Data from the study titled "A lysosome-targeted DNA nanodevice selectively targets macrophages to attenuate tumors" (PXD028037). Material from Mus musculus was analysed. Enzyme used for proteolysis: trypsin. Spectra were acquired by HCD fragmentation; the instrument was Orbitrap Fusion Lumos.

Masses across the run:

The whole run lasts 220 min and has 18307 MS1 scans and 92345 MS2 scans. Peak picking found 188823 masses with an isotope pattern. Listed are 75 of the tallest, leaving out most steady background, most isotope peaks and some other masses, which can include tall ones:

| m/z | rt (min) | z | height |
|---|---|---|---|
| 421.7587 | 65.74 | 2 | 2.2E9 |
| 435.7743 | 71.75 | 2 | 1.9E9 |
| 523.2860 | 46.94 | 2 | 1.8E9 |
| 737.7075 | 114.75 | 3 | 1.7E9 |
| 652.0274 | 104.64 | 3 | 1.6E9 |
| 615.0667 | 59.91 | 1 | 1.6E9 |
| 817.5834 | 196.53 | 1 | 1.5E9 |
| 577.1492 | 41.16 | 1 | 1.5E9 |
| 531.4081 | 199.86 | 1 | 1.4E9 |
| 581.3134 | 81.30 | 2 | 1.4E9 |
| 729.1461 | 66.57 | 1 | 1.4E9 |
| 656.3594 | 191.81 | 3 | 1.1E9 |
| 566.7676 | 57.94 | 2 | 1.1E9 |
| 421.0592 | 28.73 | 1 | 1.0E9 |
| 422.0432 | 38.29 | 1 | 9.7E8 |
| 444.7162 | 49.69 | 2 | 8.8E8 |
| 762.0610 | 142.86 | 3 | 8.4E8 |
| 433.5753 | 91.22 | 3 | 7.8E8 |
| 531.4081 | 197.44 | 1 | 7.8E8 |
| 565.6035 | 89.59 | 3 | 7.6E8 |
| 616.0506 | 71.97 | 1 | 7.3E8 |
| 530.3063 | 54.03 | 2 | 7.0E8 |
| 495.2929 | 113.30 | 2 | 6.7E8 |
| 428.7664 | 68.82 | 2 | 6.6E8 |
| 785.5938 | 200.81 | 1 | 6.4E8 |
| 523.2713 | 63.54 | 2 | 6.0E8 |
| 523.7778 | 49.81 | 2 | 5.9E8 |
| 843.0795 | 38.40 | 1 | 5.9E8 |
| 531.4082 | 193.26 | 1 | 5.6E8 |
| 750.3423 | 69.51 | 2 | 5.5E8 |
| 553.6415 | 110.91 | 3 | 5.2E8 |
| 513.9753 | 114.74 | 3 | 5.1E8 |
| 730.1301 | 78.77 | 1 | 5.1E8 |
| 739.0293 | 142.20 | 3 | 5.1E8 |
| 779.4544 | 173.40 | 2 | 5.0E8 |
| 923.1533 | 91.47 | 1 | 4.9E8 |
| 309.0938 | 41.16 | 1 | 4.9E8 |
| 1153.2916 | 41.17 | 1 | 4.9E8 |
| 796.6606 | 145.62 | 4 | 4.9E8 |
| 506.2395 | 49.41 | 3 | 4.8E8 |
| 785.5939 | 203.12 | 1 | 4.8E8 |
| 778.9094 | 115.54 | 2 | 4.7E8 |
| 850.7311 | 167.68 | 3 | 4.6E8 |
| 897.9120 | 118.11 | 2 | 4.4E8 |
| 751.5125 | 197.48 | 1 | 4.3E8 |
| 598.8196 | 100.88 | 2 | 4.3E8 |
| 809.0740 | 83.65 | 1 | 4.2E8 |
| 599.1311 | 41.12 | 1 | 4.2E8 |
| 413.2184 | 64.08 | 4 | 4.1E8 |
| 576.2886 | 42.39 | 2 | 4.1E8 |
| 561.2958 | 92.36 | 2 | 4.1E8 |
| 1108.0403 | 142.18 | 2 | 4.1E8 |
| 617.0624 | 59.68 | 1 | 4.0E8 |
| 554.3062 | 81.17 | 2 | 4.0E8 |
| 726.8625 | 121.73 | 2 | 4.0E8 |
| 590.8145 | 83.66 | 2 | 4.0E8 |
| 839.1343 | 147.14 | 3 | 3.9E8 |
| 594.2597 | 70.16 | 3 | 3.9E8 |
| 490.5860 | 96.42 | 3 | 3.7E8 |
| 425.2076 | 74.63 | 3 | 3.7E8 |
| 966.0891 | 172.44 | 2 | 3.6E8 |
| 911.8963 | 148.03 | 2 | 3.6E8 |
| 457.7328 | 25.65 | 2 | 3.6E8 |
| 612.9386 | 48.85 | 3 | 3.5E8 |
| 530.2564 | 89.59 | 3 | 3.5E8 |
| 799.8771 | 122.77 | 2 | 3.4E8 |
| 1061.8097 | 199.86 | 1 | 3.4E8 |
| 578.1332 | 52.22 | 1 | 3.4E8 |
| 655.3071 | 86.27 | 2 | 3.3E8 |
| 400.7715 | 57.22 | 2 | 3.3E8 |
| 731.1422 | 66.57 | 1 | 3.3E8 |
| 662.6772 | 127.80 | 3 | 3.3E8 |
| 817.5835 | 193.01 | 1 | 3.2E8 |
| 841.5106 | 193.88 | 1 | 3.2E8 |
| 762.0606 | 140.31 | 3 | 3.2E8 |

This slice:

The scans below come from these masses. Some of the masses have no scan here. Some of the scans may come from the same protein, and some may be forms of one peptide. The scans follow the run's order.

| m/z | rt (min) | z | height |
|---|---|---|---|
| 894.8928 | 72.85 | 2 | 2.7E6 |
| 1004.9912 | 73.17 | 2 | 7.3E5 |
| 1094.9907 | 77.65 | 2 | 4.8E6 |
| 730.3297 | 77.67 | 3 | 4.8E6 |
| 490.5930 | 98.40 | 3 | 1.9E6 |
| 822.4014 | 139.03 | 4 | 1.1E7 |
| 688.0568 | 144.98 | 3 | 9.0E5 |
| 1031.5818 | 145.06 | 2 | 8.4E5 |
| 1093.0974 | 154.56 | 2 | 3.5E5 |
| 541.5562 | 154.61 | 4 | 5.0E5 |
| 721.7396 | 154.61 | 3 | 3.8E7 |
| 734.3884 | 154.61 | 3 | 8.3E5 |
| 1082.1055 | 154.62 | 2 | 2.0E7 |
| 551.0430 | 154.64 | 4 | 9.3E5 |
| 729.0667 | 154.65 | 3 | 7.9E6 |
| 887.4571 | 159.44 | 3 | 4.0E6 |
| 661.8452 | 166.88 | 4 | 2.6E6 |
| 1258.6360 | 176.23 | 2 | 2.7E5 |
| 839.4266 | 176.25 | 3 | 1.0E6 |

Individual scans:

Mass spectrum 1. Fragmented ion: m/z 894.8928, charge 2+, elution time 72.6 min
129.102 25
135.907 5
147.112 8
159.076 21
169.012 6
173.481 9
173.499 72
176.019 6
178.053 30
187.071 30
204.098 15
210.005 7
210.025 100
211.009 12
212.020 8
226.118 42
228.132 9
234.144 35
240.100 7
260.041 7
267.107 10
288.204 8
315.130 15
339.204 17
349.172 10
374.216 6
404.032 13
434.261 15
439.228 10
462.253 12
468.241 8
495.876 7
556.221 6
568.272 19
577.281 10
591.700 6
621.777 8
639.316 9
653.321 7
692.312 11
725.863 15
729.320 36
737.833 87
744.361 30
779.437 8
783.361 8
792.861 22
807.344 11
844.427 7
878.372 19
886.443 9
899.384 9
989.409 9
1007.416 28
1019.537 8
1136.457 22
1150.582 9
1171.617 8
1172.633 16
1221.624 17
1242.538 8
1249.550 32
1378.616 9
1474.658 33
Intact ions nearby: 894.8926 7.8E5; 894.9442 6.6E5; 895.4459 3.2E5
Likeliest peptide: DAQPQLEEADDDLDSK
Confidence in the match: confident
Protein: Rho GDP-dissociation inhibitor 2 (Arhgdib, Q61599)
Fragment annotation: 147.112 y1, 234.144 y2, 349.172 y3, 462.253 y4, 577.281 y5, 692.312 y6, 807.344 y7, 878.372 y8, 1007.416 y9, 1136.457 y10, 1249.550 y11, 1474.658 y13, 737.833 y13++, 187.071 b2, 315.130 b3, 653.321 b6, 129.102 y1-H2O, 989.409 y9-H2O, 729.320 y13-NH3++, 792.861 y14-H2O++, 159.076 a2, 226.118 internal QP, 339.204 internal PQL

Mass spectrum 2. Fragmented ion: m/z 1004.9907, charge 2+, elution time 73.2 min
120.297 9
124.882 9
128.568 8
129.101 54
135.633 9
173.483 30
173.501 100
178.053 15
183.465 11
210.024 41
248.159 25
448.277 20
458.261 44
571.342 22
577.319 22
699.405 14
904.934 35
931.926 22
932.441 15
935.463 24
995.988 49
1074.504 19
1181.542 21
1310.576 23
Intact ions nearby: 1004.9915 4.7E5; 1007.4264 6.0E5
Likeliest peptide: SLKELQEMDKDDESLTK
Confidence in the match: confident
Protein: Rho GDP-dissociation inhibitor 2 (Arhgdib, Q61599)
Fragment annotation: 248.159 y2, 448.277 y4, 577.319 y5, 935.463 y8, 1181.542 y10, 1310.576 y11, 904.934 y15++, 458.261 b4, 571.342 b5, 699.405 b6, 1074.504 b9, 931.926 b16++, 129.101 y1-H2O, 995.988 precursor-H2O++

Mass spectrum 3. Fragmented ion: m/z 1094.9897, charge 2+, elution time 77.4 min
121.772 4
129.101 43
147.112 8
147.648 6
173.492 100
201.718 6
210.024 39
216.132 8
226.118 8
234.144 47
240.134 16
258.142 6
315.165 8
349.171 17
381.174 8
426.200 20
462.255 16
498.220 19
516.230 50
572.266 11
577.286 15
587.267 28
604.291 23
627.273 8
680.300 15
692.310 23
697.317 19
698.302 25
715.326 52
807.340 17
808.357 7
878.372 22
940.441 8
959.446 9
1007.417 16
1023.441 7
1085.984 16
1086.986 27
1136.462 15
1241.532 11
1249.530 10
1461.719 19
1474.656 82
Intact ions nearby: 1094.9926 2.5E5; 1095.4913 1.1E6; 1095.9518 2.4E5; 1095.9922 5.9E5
Against scan 1, this peptide measures about 400.19 Da heavier. Recurring here: scan 1's y5, y6, y7, y8, y9, y10, y11 and y13. Moved by the same mass: that scan's b2 to 587.267 (b5 here), b3 to 715.326 (b6 here).
Likeliest peptide: [+42.0106]-TEKDAQPQLEEADDDLDSK
Confidence in the match: confident
Protein: Rho GDP-dissociation inhibitor 2 (Arhgdib, Q61599)
Fragment annotation: 147.112 y1, 234.144 y2, 349.171 y3, 462.255 y4, 577.286 y5, 692.310 y6, 807.340 y7, 878.372 y8, 1007.417 y9, 1136.462 y10, 1249.530 y11, 1474.656 y13, 516.230 b4, 587.267 b5, 715.326 b6, 940.441 b8, 129.101 y1-H2O, 216.132 y2-H2O, 680.300 y12-H2O++, 498.220 b4-H2O, 697.317 b6-H2O, 698.302 b6-NH3, 1085.984 precursor-H2O++, 226.118 internal QP, 315.165 internal KDA

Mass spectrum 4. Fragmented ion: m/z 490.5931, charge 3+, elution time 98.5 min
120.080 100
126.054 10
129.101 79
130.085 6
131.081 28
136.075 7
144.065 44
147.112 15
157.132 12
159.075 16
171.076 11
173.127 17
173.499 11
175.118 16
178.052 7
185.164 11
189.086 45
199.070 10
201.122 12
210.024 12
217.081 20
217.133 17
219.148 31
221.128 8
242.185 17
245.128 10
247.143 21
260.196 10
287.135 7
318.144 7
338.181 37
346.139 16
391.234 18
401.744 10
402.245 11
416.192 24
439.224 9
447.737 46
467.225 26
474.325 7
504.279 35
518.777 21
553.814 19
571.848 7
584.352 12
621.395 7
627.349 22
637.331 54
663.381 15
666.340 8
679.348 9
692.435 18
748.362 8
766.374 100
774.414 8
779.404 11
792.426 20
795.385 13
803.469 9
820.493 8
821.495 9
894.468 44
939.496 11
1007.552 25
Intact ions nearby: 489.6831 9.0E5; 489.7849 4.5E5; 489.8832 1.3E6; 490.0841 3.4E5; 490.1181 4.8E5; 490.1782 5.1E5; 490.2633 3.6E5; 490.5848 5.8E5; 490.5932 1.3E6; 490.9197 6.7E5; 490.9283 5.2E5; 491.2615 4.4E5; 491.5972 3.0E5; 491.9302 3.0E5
Likeliest peptide: DTFVLKEGIEYR
Confidence in the match: confident
Protein: Rho GDP-dissociation inhibitor 2 (Arhgdib, Q61599)
Fragment annotation: 175.118 y1, 338.181 y2, 467.225 y3, 637.331 y5, 766.374 y6, 894.468 y7, 447.737 y7++, 1007.552 y8, 504.279 y8++, 553.814 y9++, 627.349 y10++, 217.081 b2, 748.362 y6-H2O, 439.224 y7-NH3++, 199.070 b2-H2O, 346.139 b3-H2O, 189.086 a2, 219.148 internal FV-CO, 242.185 internal LK, 247.143 internal FV, 120.080 F immonium, 136.075 Y immonium

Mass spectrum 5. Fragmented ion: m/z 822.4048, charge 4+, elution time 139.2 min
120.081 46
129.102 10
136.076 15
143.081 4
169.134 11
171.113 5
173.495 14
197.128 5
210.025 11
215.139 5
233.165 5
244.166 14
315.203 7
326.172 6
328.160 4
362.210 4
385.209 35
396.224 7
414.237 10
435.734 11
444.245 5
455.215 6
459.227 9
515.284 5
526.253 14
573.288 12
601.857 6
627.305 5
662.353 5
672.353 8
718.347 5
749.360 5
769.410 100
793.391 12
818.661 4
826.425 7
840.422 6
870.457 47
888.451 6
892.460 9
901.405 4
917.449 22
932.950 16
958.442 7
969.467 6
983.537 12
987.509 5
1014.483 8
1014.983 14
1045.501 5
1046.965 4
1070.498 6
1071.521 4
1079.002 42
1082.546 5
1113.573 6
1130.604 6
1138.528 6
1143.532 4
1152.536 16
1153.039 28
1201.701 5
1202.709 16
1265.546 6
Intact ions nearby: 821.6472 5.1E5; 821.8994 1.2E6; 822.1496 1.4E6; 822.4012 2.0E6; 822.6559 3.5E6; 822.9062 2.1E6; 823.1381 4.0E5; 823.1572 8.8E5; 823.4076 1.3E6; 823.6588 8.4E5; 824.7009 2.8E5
Likeliest peptide: VDKATFMVGSYGPRPEEYEFLTPVEEAPK
Confidence in the match: confident
Protein: Rho GDP-dissociation inhibitor 2 (Arhgdib, Q61599)
Fragment annotation: 244.166 y2, 315.203 y3, 444.245 y4, 573.288 y5, 672.353 y6, 769.410 y7, 385.209 y7++, 870.457 y8, 435.734 y8++, 983.537 y9, 1130.604 y10, 414.237 b4, 515.284 b5, 662.353 b6, 793.391 b7, 892.460 b8, 932.950 b17++, 1014.483 b18++, 1079.002 b19++, 1152.536 b20++, 129.102 y1-H2O, 1113.573 y10-NH3, 326.172 b3-NH3, 396.224 b4-H2O, 1070.498 b19-NH3++, 1143.532 b20-H2O++, 169.134 internal PV-CO, 197.128 internal PV, 215.139 internal LT, 362.210 internal FLT, 455.215 internal PVEE, 526.253 internal PVEEA, 120.081 F immonium, 136.076 Y immonium, 1014.983 b18++ iso1, 1153.039 b20++ iso1

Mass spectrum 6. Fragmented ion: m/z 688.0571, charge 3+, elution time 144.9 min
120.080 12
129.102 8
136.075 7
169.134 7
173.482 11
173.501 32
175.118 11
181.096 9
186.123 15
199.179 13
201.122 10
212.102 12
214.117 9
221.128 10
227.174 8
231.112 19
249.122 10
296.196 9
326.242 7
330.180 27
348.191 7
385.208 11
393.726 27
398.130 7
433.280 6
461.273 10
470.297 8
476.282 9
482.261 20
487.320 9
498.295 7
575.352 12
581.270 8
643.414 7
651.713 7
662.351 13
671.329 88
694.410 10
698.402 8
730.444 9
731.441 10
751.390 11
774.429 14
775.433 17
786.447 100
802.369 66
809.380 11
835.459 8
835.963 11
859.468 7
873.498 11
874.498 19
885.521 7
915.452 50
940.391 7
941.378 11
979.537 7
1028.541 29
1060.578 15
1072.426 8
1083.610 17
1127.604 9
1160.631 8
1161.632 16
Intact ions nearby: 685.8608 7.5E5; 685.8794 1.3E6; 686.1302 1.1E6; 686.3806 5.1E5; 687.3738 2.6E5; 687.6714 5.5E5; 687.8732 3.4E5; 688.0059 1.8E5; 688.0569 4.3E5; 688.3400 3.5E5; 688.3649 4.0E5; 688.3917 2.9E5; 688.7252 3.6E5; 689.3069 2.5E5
Likeliest peptide: LLGDVPVVADPTVPNVTVTR
Confidence in the match: probable
Protein: Rho GDP-dissociation inhibitor 2 (Arhgdib, Q61599)
Fragment annotation: 175.118 y1, 476.282 y4, 575.352 y5, 786.447 y7, 393.726 y7++, 885.521 y8, 1083.610 y10, 227.174 b2, 498.295 b5, 694.410 b7, 979.537 b10, 385.208 y7-NH3++, 774.429 y15-NH3++, 199.179 a2, 470.297 a5, 296.196 internal VPV, 482.261 internal PVVAD

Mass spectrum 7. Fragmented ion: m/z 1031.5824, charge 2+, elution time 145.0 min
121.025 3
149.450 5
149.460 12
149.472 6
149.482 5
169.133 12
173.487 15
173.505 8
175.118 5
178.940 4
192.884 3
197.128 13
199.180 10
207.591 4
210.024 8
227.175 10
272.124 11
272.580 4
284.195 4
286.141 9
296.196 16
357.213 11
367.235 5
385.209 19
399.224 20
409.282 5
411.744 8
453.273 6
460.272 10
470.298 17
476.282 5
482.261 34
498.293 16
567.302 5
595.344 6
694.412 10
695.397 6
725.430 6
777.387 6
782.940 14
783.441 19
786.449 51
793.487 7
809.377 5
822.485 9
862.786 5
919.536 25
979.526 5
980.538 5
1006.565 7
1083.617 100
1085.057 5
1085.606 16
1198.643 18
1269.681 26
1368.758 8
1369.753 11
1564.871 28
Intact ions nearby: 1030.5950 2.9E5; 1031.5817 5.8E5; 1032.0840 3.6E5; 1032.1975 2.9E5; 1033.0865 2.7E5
Same neutral mass as scan 6, in a different charge state and at about the same time. Recurring here: that scan's b2, b5, b7, y1, y4, y7 and y10.
Likeliest peptide: LLGDVPVVADPTVPNVTVTR
Confidence in the match: confident
Protein: Rho GDP-dissociation inhibitor 2 (Arhgdib, Q61599)
Fragment annotation: 175.118 y1, 476.282 y4, 786.449 y7, 1083.617 y10, 1198.643 y11, 1269.681 y12, 1368.758 y13, 1564.871 y15, 782.940 y15++, 227.175 b2, 284.195 b3, 399.224 b4, 498.293 b5, 595.344 b6, 694.412 b7, 793.487 b8, 199.180 a2, 470.298 a5, 169.133 internal VP-CO, 197.128 internal VP, 272.124 internal GDV, 286.141 internal LGD, 296.196 internal VPV, 367.235 internal PVVA, 385.209 internal LGDV, 482.261 internal PVVAD, 783.441 y15++ iso1, 1369.753 y13 iso1

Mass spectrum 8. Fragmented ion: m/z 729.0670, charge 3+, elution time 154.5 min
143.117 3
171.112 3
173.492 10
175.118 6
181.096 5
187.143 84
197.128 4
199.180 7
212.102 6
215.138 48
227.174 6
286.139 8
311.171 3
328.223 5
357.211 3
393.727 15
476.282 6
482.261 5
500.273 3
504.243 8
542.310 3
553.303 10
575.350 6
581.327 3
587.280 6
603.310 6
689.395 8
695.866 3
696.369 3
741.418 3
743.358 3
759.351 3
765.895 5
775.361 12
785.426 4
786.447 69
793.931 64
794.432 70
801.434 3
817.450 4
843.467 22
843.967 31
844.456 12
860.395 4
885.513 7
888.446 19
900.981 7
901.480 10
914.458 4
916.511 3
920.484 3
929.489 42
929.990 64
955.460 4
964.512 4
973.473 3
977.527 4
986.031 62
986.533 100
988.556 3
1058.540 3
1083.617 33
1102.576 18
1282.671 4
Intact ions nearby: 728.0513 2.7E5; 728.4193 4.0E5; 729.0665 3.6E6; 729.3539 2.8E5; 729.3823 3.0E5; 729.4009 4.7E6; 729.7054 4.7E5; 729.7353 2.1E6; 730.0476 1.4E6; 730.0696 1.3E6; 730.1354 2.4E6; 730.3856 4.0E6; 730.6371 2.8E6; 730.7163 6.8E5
Against scan 7, this peptide measures about 123.03 Da heavier. Shared peaks include scan 7's y1, y4, y7 and y10.
Likeliest peptide: TLLGDVPVVADPTVPNVTVTR and a sodium ion in place of a proton (+21.982 Da), position not fixed by the fragments
Confidence in the match: probable
Protein: Rho GDP-dissociation inhibitor 2 (Arhgdib, Q61599)
Fragment annotation: 175.118 y1, 476.282 y4, 575.350 y5, 689.395 y6, 786.447 y7, 393.727 y7++, 885.513 y8, 1083.617 y10, 542.310 y10++, 695.866 y13++, 793.931 y15++, 843.467 y16++, 900.981 y17++, 929.489 y18++, 986.031 y19++, 215.138 b2, 328.223 b3, 500.273 b5, 1102.576 b11, 785.426 y15-NH3++, 920.484 y18-H2O++, 977.527 y19-NH3++, 197.128 b2-H2O, 482.261 b5-H2O, 581.327 b6-H2O, 1282.671 b13-H2O, 187.143 a2, 143.117 internal LG-CO, 171.112 internal LG, 199.180 internal LL-CO, 212.102 internal PN, 227.174 internal LL, 286.139 internal LGD, 311.171 internal VPN, 504.243 internal PVVAD[+21.9819], 696.369 y13++ iso1, 794.432 y15++ iso1, 843.967 y16++ iso1, 901.480 y17++ iso1, 929.990 y18++ iso1, 986.533 y19++ iso1

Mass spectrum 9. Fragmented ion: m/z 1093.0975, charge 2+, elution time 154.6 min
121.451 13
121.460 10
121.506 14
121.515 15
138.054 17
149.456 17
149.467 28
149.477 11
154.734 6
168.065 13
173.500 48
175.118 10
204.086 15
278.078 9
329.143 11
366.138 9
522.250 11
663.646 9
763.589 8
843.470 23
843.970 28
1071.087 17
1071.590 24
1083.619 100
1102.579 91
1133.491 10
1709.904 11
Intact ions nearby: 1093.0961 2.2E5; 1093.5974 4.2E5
Likeliest peptide: no peptide assigned

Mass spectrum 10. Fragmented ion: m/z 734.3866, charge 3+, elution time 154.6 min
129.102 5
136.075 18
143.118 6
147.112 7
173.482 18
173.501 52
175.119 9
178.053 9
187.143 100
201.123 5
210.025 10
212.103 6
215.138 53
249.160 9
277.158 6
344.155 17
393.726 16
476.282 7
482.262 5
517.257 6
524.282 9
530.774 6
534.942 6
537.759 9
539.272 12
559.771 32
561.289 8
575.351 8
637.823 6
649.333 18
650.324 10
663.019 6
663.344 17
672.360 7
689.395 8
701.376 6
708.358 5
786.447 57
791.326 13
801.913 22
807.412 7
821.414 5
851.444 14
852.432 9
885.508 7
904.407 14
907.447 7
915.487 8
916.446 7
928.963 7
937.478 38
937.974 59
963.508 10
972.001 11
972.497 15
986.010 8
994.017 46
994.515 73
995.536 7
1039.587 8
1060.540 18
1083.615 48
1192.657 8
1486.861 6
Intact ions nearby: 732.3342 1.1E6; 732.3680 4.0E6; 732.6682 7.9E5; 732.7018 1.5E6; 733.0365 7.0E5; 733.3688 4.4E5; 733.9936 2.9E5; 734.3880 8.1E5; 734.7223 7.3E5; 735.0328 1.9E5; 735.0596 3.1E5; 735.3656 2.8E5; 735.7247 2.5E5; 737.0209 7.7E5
Compared with scan 8, the neutral mass is about 15.96 Da heavier. Shared peaks include that scan's y1, y4, y5, y6, y7, y7++, y8 and y10. Moved by the same mass, divided by the ion's charge: scan 8's y15++ to 801.913, y16++ to 851.444, y18++ to 937.478, y19++ to 994.017.
Likeliest peptide: TLLGDVPVVADPTVPNVTVTR, carrying a calcium ion in place of two protons (+37.947 Da) at an undetermined site
Confidence in the match: probable
Protein: Rho GDP-dissociation inhibitor 2 (Arhgdib, Q61599)
Fragment annotation: 175.119 y1, 476.282 y4, 575.351 y5, 689.395 y6, 786.447 y7, 393.726 y7++, 885.508 y8, 1083.615 y10, 801.913 y15++, 851.444 y16++, 937.478 y18++, 994.017 y19++, 215.138 b2, 672.360 y6-NH3, 928.963 y18-NH3++, 482.262 b5-H2O, 187.143 a2, 201.123 internal TV, 212.103 internal PN, 937.974 y18++ iso1, 994.515 y19++ iso1

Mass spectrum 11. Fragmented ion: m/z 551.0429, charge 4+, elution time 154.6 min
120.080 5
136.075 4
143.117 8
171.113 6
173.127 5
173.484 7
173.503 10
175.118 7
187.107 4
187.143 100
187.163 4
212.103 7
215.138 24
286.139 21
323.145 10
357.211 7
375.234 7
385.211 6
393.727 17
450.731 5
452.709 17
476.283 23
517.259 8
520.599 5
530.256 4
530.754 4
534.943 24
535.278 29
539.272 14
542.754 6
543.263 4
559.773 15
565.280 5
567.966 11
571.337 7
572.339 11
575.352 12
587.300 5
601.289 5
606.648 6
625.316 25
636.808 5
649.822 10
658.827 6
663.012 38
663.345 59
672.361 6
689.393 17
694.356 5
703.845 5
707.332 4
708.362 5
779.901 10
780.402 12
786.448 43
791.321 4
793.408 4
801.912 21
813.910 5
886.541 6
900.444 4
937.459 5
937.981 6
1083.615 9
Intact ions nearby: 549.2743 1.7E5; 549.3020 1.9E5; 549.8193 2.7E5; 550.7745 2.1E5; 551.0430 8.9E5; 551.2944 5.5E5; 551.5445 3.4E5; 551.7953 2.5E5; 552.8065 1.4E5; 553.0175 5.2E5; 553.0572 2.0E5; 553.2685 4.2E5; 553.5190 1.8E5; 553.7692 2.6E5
The same neutral mass as scan 10, in a different charge state and at about the same time. Recurring here: that scan's y4, y5, y6, y7, y7++, y10, y15++ and y18++.
Likeliest peptide: TLLGDVPVVADPTVPNVTVTR + a calcium ion in place of two protons (+37.947 Da) (site open)
Confidence in the match: probable
Protein: Rho GDP-dissociation inhibitor 2 (Arhgdib, Q61599)
Fragment annotation: 175.118 y1, 375.234 y3, 476.283 y4, 575.352 y5, 689.393 y6, 786.448 y7, 393.727 y7++, 1083.615 y10, 703.845 y13++, 801.912 y15++, 937.459 y18++, 215.138 b2, 672.361 y6-NH3, 385.211 y7-NH3++, 793.408 y15-NH3++, 900.444 y17-NH3++, 187.143 a2, 286.139 internal LGD

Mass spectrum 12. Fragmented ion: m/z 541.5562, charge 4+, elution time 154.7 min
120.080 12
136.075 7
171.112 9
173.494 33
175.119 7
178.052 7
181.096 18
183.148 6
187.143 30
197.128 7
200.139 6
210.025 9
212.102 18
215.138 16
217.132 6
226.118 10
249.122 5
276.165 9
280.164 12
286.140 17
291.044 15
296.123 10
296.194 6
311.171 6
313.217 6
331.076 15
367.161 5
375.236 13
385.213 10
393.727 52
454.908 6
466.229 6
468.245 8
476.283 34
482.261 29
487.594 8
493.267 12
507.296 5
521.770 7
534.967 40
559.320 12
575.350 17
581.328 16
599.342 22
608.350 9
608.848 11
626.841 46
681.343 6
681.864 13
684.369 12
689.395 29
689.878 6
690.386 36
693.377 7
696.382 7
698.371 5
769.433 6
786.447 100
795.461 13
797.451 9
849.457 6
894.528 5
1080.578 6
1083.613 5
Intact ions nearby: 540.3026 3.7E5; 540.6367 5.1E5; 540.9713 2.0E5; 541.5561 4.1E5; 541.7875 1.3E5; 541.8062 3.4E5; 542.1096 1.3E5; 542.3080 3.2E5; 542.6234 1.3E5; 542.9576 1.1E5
Against scan 8, the neutral mass is about 21.98 Da lighter. The peaks in common include scan 8's b2, y1, y4, y5, y6, y7, y7++ and y10.
Likeliest peptide: TLLGDVPVVADPTVPNVTVTR
Confidence in the match: confident
Protein: Rho GDP-dissociation inhibitor 2 (Arhgdib, Q61599)
Fragment annotation: 175.119 y1, 276.165 y2, 375.236 y3, 476.283 y4, 575.350 y5, 689.395 y6, 786.447 y7, 393.727 y7++, 1083.613 y10, 215.138 b2, 599.342 b6, 795.461 b8, 894.528 b9, 385.213 y7-NH3++, 197.128 b2-H2O, 482.261 b5-H2O, 581.328 b6-H2O, 187.143 a2, 171.112 internal LG, 212.102 internal PN, 286.140 internal LGD, 296.194 internal VPV, 311.171 internal VPN

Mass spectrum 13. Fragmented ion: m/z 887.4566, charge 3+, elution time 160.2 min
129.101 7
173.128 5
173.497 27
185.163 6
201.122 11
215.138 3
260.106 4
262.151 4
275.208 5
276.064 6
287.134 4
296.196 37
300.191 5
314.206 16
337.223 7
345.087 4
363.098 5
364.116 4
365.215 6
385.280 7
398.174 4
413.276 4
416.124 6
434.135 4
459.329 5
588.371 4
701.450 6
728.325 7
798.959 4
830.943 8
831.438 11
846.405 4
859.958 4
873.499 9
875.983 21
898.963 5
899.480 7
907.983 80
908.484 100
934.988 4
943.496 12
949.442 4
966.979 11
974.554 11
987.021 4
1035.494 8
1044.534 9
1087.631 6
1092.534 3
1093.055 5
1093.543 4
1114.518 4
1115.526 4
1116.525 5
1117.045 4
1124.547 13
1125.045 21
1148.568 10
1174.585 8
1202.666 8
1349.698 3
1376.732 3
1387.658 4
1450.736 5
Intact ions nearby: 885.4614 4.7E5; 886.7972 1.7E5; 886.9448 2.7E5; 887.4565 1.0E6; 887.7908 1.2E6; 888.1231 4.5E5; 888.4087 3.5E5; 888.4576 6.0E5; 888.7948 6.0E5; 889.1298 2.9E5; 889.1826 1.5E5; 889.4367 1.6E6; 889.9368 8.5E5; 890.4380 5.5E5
Likeliest peptide: LSLVC[+57.0215]DSAPGPITM[+15.9949]DLTGDLEALKK
Confidence in the match: confident
Protein: Rho GDP-dissociation inhibitor 2 (Arhgdib, Q61599)
Fragment annotation: 275.208 y2, 459.329 y4, 588.371 y5, 701.450 y6, 873.499 y8, 974.554 y9, 1087.631 y10, 1202.666 y11, 1349.698 y12, 1450.736 y13, 830.943 y15++, 907.983 y17++, 943.496 y18++, 987.021 y19++, 1044.534 y20++, 1124.547 y21++, 201.122 b2, 314.206 b3, 413.276 b4, 846.405 b8, 129.101 y1-H2O, 875.983 y17-CH4SO++, 898.963 y17-H2O++, 899.480 y17-NH3++, 934.988 y18-NH3++, 1115.526 y21-H2O++, 296.196 b3-H2O, 173.128 a2, 385.280 a4, 215.138 internal IT, 260.106 internal VC[+57.0215], 276.064 internal C[+57.0215]D, 300.191 internal SLV, 345.087 internal C[+57.0215]DS-H2O, 363.098 internal C[+57.0215]DS, 364.116 internal TM[+15.9949]D, 434.135 internal C[+57.0215]DSA, 831.438 y15++ iso1, 908.484 y17++ iso1, 1125.045 y21++ iso1

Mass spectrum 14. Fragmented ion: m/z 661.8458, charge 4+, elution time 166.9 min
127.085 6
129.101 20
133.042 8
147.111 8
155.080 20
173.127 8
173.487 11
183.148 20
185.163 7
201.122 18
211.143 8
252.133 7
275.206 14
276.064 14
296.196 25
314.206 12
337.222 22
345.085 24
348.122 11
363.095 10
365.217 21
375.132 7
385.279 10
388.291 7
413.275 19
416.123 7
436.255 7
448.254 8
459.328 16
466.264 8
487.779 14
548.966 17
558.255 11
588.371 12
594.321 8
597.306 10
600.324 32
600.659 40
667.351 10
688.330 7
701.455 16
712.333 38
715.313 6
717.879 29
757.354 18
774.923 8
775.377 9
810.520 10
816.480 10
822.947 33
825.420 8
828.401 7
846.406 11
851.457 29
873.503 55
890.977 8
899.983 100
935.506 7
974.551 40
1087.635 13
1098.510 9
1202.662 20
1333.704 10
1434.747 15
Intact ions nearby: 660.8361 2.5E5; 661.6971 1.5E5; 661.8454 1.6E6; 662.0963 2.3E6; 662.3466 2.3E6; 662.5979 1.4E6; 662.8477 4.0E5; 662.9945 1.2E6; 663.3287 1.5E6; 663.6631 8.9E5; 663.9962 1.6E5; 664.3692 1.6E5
Against scan 13, the neutral mass is about 15.99 Da lighter. Shared peaks include that scan's y2, y4, y5, y6, y8, y9, y10 and y11. Shifted by that mass, divided by the ion's charge: that scan's y12 to 1333.704, y13 to 1434.747, y15++ to 822.947, y17++ to 899.983, y18++ to 935.506.
Likeliest peptide: LSLVC[+57.0215]DSAPGPITMDLTGDLEALKK
Confidence in the match: confident
Protein: Rho GDP-dissociation inhibitor 2 (Arhgdib, Q61599)
Fragment annotation: 147.111 y1, 275.206 y2, 388.291 y3, 459.328 y4, 588.371 y5, 701.455 y6, 816.480 y7, 873.503 y8, 974.551 y9, 487.779 y9++, 1087.635 y10, 1202.662 y11, 1333.704 y12, 667.351 y12++, 1434.747 y13, 717.879 y13++, 822.947 y15++, 548.966 y15+++, 851.457 y16++, 899.983 y17++, 600.324 y17+++, 935.506 y18++, 201.122 b2, 314.206 b3, 413.275 b4, 688.330 b6, 846.406 b8, 129.101 y1-H2O, 890.977 y17-H2O++, 296.196 b3-H2O, 757.354 b7-H2O, 173.127 a2, 385.279 a4, 127.085 internal PG-CO, 155.080 internal PG, 183.148 internal PI-CO, 211.143 internal PI, 252.133 internal PGP, 276.064 internal C[+57.0215]D, 345.085 internal C[+57.0215]DS-H2O, 348.122 internal TMD, 363.095 internal C[+57.0215]DS, 365.217 internal PGPI, 375.132 internal VC[+57.0215]D, 466.264 internal PGPIT, 558.255 internal PITMD, 597.306 internal PGPITM, 133.042 C(cam) immonium, 600.659 y17+++ iso1

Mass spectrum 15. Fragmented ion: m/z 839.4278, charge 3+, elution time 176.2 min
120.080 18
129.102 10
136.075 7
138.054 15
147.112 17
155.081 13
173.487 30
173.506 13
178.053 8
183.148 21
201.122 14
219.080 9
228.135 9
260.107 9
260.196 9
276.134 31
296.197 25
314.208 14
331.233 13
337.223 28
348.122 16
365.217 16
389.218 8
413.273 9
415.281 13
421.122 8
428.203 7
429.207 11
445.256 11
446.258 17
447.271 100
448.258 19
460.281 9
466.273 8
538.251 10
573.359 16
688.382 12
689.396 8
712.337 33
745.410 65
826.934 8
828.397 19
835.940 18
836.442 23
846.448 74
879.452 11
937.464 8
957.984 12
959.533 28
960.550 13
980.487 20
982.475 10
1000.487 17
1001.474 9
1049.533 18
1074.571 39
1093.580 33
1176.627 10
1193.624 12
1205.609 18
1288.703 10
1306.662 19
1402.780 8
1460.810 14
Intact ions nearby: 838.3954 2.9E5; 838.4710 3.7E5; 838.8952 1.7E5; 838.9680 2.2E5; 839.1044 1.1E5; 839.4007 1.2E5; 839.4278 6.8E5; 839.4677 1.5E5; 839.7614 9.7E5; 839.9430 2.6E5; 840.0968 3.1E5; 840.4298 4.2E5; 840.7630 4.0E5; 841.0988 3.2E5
Compared with scan 14, the neutral mass is about 128.09 Da lighter. The peaks in common include scan 14's b2, b3, b4 and y1. Shifted by that mass: scan 14's y3 to 260.196 (y2 here), y4 to 331.233 (y3 here), y5 to 460.281 (y4 here), y6 to 573.359 (y5 here), y7 to 688.382 (y6 here).
Likeliest peptide: LSLVC[+57.0215]DSAPGPITMDLTGDLEALK
Confidence in the match: confident
Protein: Rho GDP-dissociation inhibitor 2 (Arhgdib, Q61599)
Fragment annotation: 147.112 y1, 260.196 y2, 331.233 y3, 460.281 y4, 573.359 y5, 688.382 y6, 745.410 y7, 846.448 y8, 959.533 y9, 1074.571 y10, 1205.609 y11, 1306.662 y12, 835.940 y16++, 201.122 b2, 314.208 b3, 413.273 b4, 1000.487 b10, 129.102 y1-H2O, 826.934 y16-H2O++, 296.197 b3-H2O, 828.397 b8-H2O, 982.475 b10-H2O, 348.122 internal TMD, 365.217 internal PGPI, 836.442 y16++ iso1

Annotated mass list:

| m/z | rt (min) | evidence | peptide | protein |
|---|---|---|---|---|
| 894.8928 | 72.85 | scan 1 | DAQPQLEEADDDLDSK | Arhgdib |
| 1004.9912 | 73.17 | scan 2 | SLKELQEMDKDDESLTK | Arhgdib |
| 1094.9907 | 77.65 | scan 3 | [+42.0106]-TEKDAQPQLEEADDDLDSK | Arhgdib |
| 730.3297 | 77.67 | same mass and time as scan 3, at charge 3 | [+42.0106]-TEKDAQPQLEEADDDLDSK | Arhgdib |
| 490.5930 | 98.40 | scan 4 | DTFVLKEGIEYR | Arhgdib |
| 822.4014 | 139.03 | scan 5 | VDKATFMVGSYGPRPEEYEFLTPVEEAPK | Arhgdib |
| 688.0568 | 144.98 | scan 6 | LLGDVPVVADPTVPNVTVTR | Arhgdib |
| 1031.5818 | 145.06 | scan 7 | LLGDVPVVADPTVPNVTVTR | Arhgdib |
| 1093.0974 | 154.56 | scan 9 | no label | - |
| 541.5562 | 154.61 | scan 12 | TLLGDVPVVADPTVPNVTVTR | Arhgdib |
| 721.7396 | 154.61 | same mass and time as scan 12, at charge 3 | TLLGDVPVVADPTVPNVTVTR | Arhgdib |
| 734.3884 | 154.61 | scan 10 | TLLGDVPVVADPTVPNVTVTR + a calcium ion in place of two protons (+37.947 Da) (site open) | Arhgdib |
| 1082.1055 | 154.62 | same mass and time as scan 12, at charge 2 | TLLGDVPVVADPTVPNVTVTR | Arhgdib |
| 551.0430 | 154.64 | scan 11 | TLLGDVPVVADPTVPNVTVTR with a calcium ion in place of two protons (+37.947 Da); the site is not settled | Arhgdib |
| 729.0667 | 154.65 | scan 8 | TLLGDVPVVADPTVPNVTVTR and a sodium ion in place of a proton (+21.982 Da), position not fixed by the fragments | Arhgdib |
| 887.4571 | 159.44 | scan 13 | LSLVC[+57.0215]DSAPGPITM[+15.9949]DLTGDLEALKK | Arhgdib |
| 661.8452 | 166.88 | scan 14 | LSLVC[+57.0215]DSAPGPITMDLTGDLEALKK | Arhgdib |
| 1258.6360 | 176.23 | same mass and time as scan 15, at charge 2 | LSLVC[+57.0215]DSAPGPITMDLTGDLEALK | Arhgdib |
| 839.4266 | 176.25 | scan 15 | LSLVC[+57.0215]DSAPGPITMDLTGDLEALK | Arhgdib |

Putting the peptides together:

- Scans 1, 2, 3, 4, 5, 6, 7, 8, 10, 11, 12, 13, 14 and 15: 9 peptides of Rho GDP-dissociation inhibitor 2 (Arhgdib, Q61599). These scans cover residues 2-20, 30-46, 50-107 and 135-163 of its 200 residues.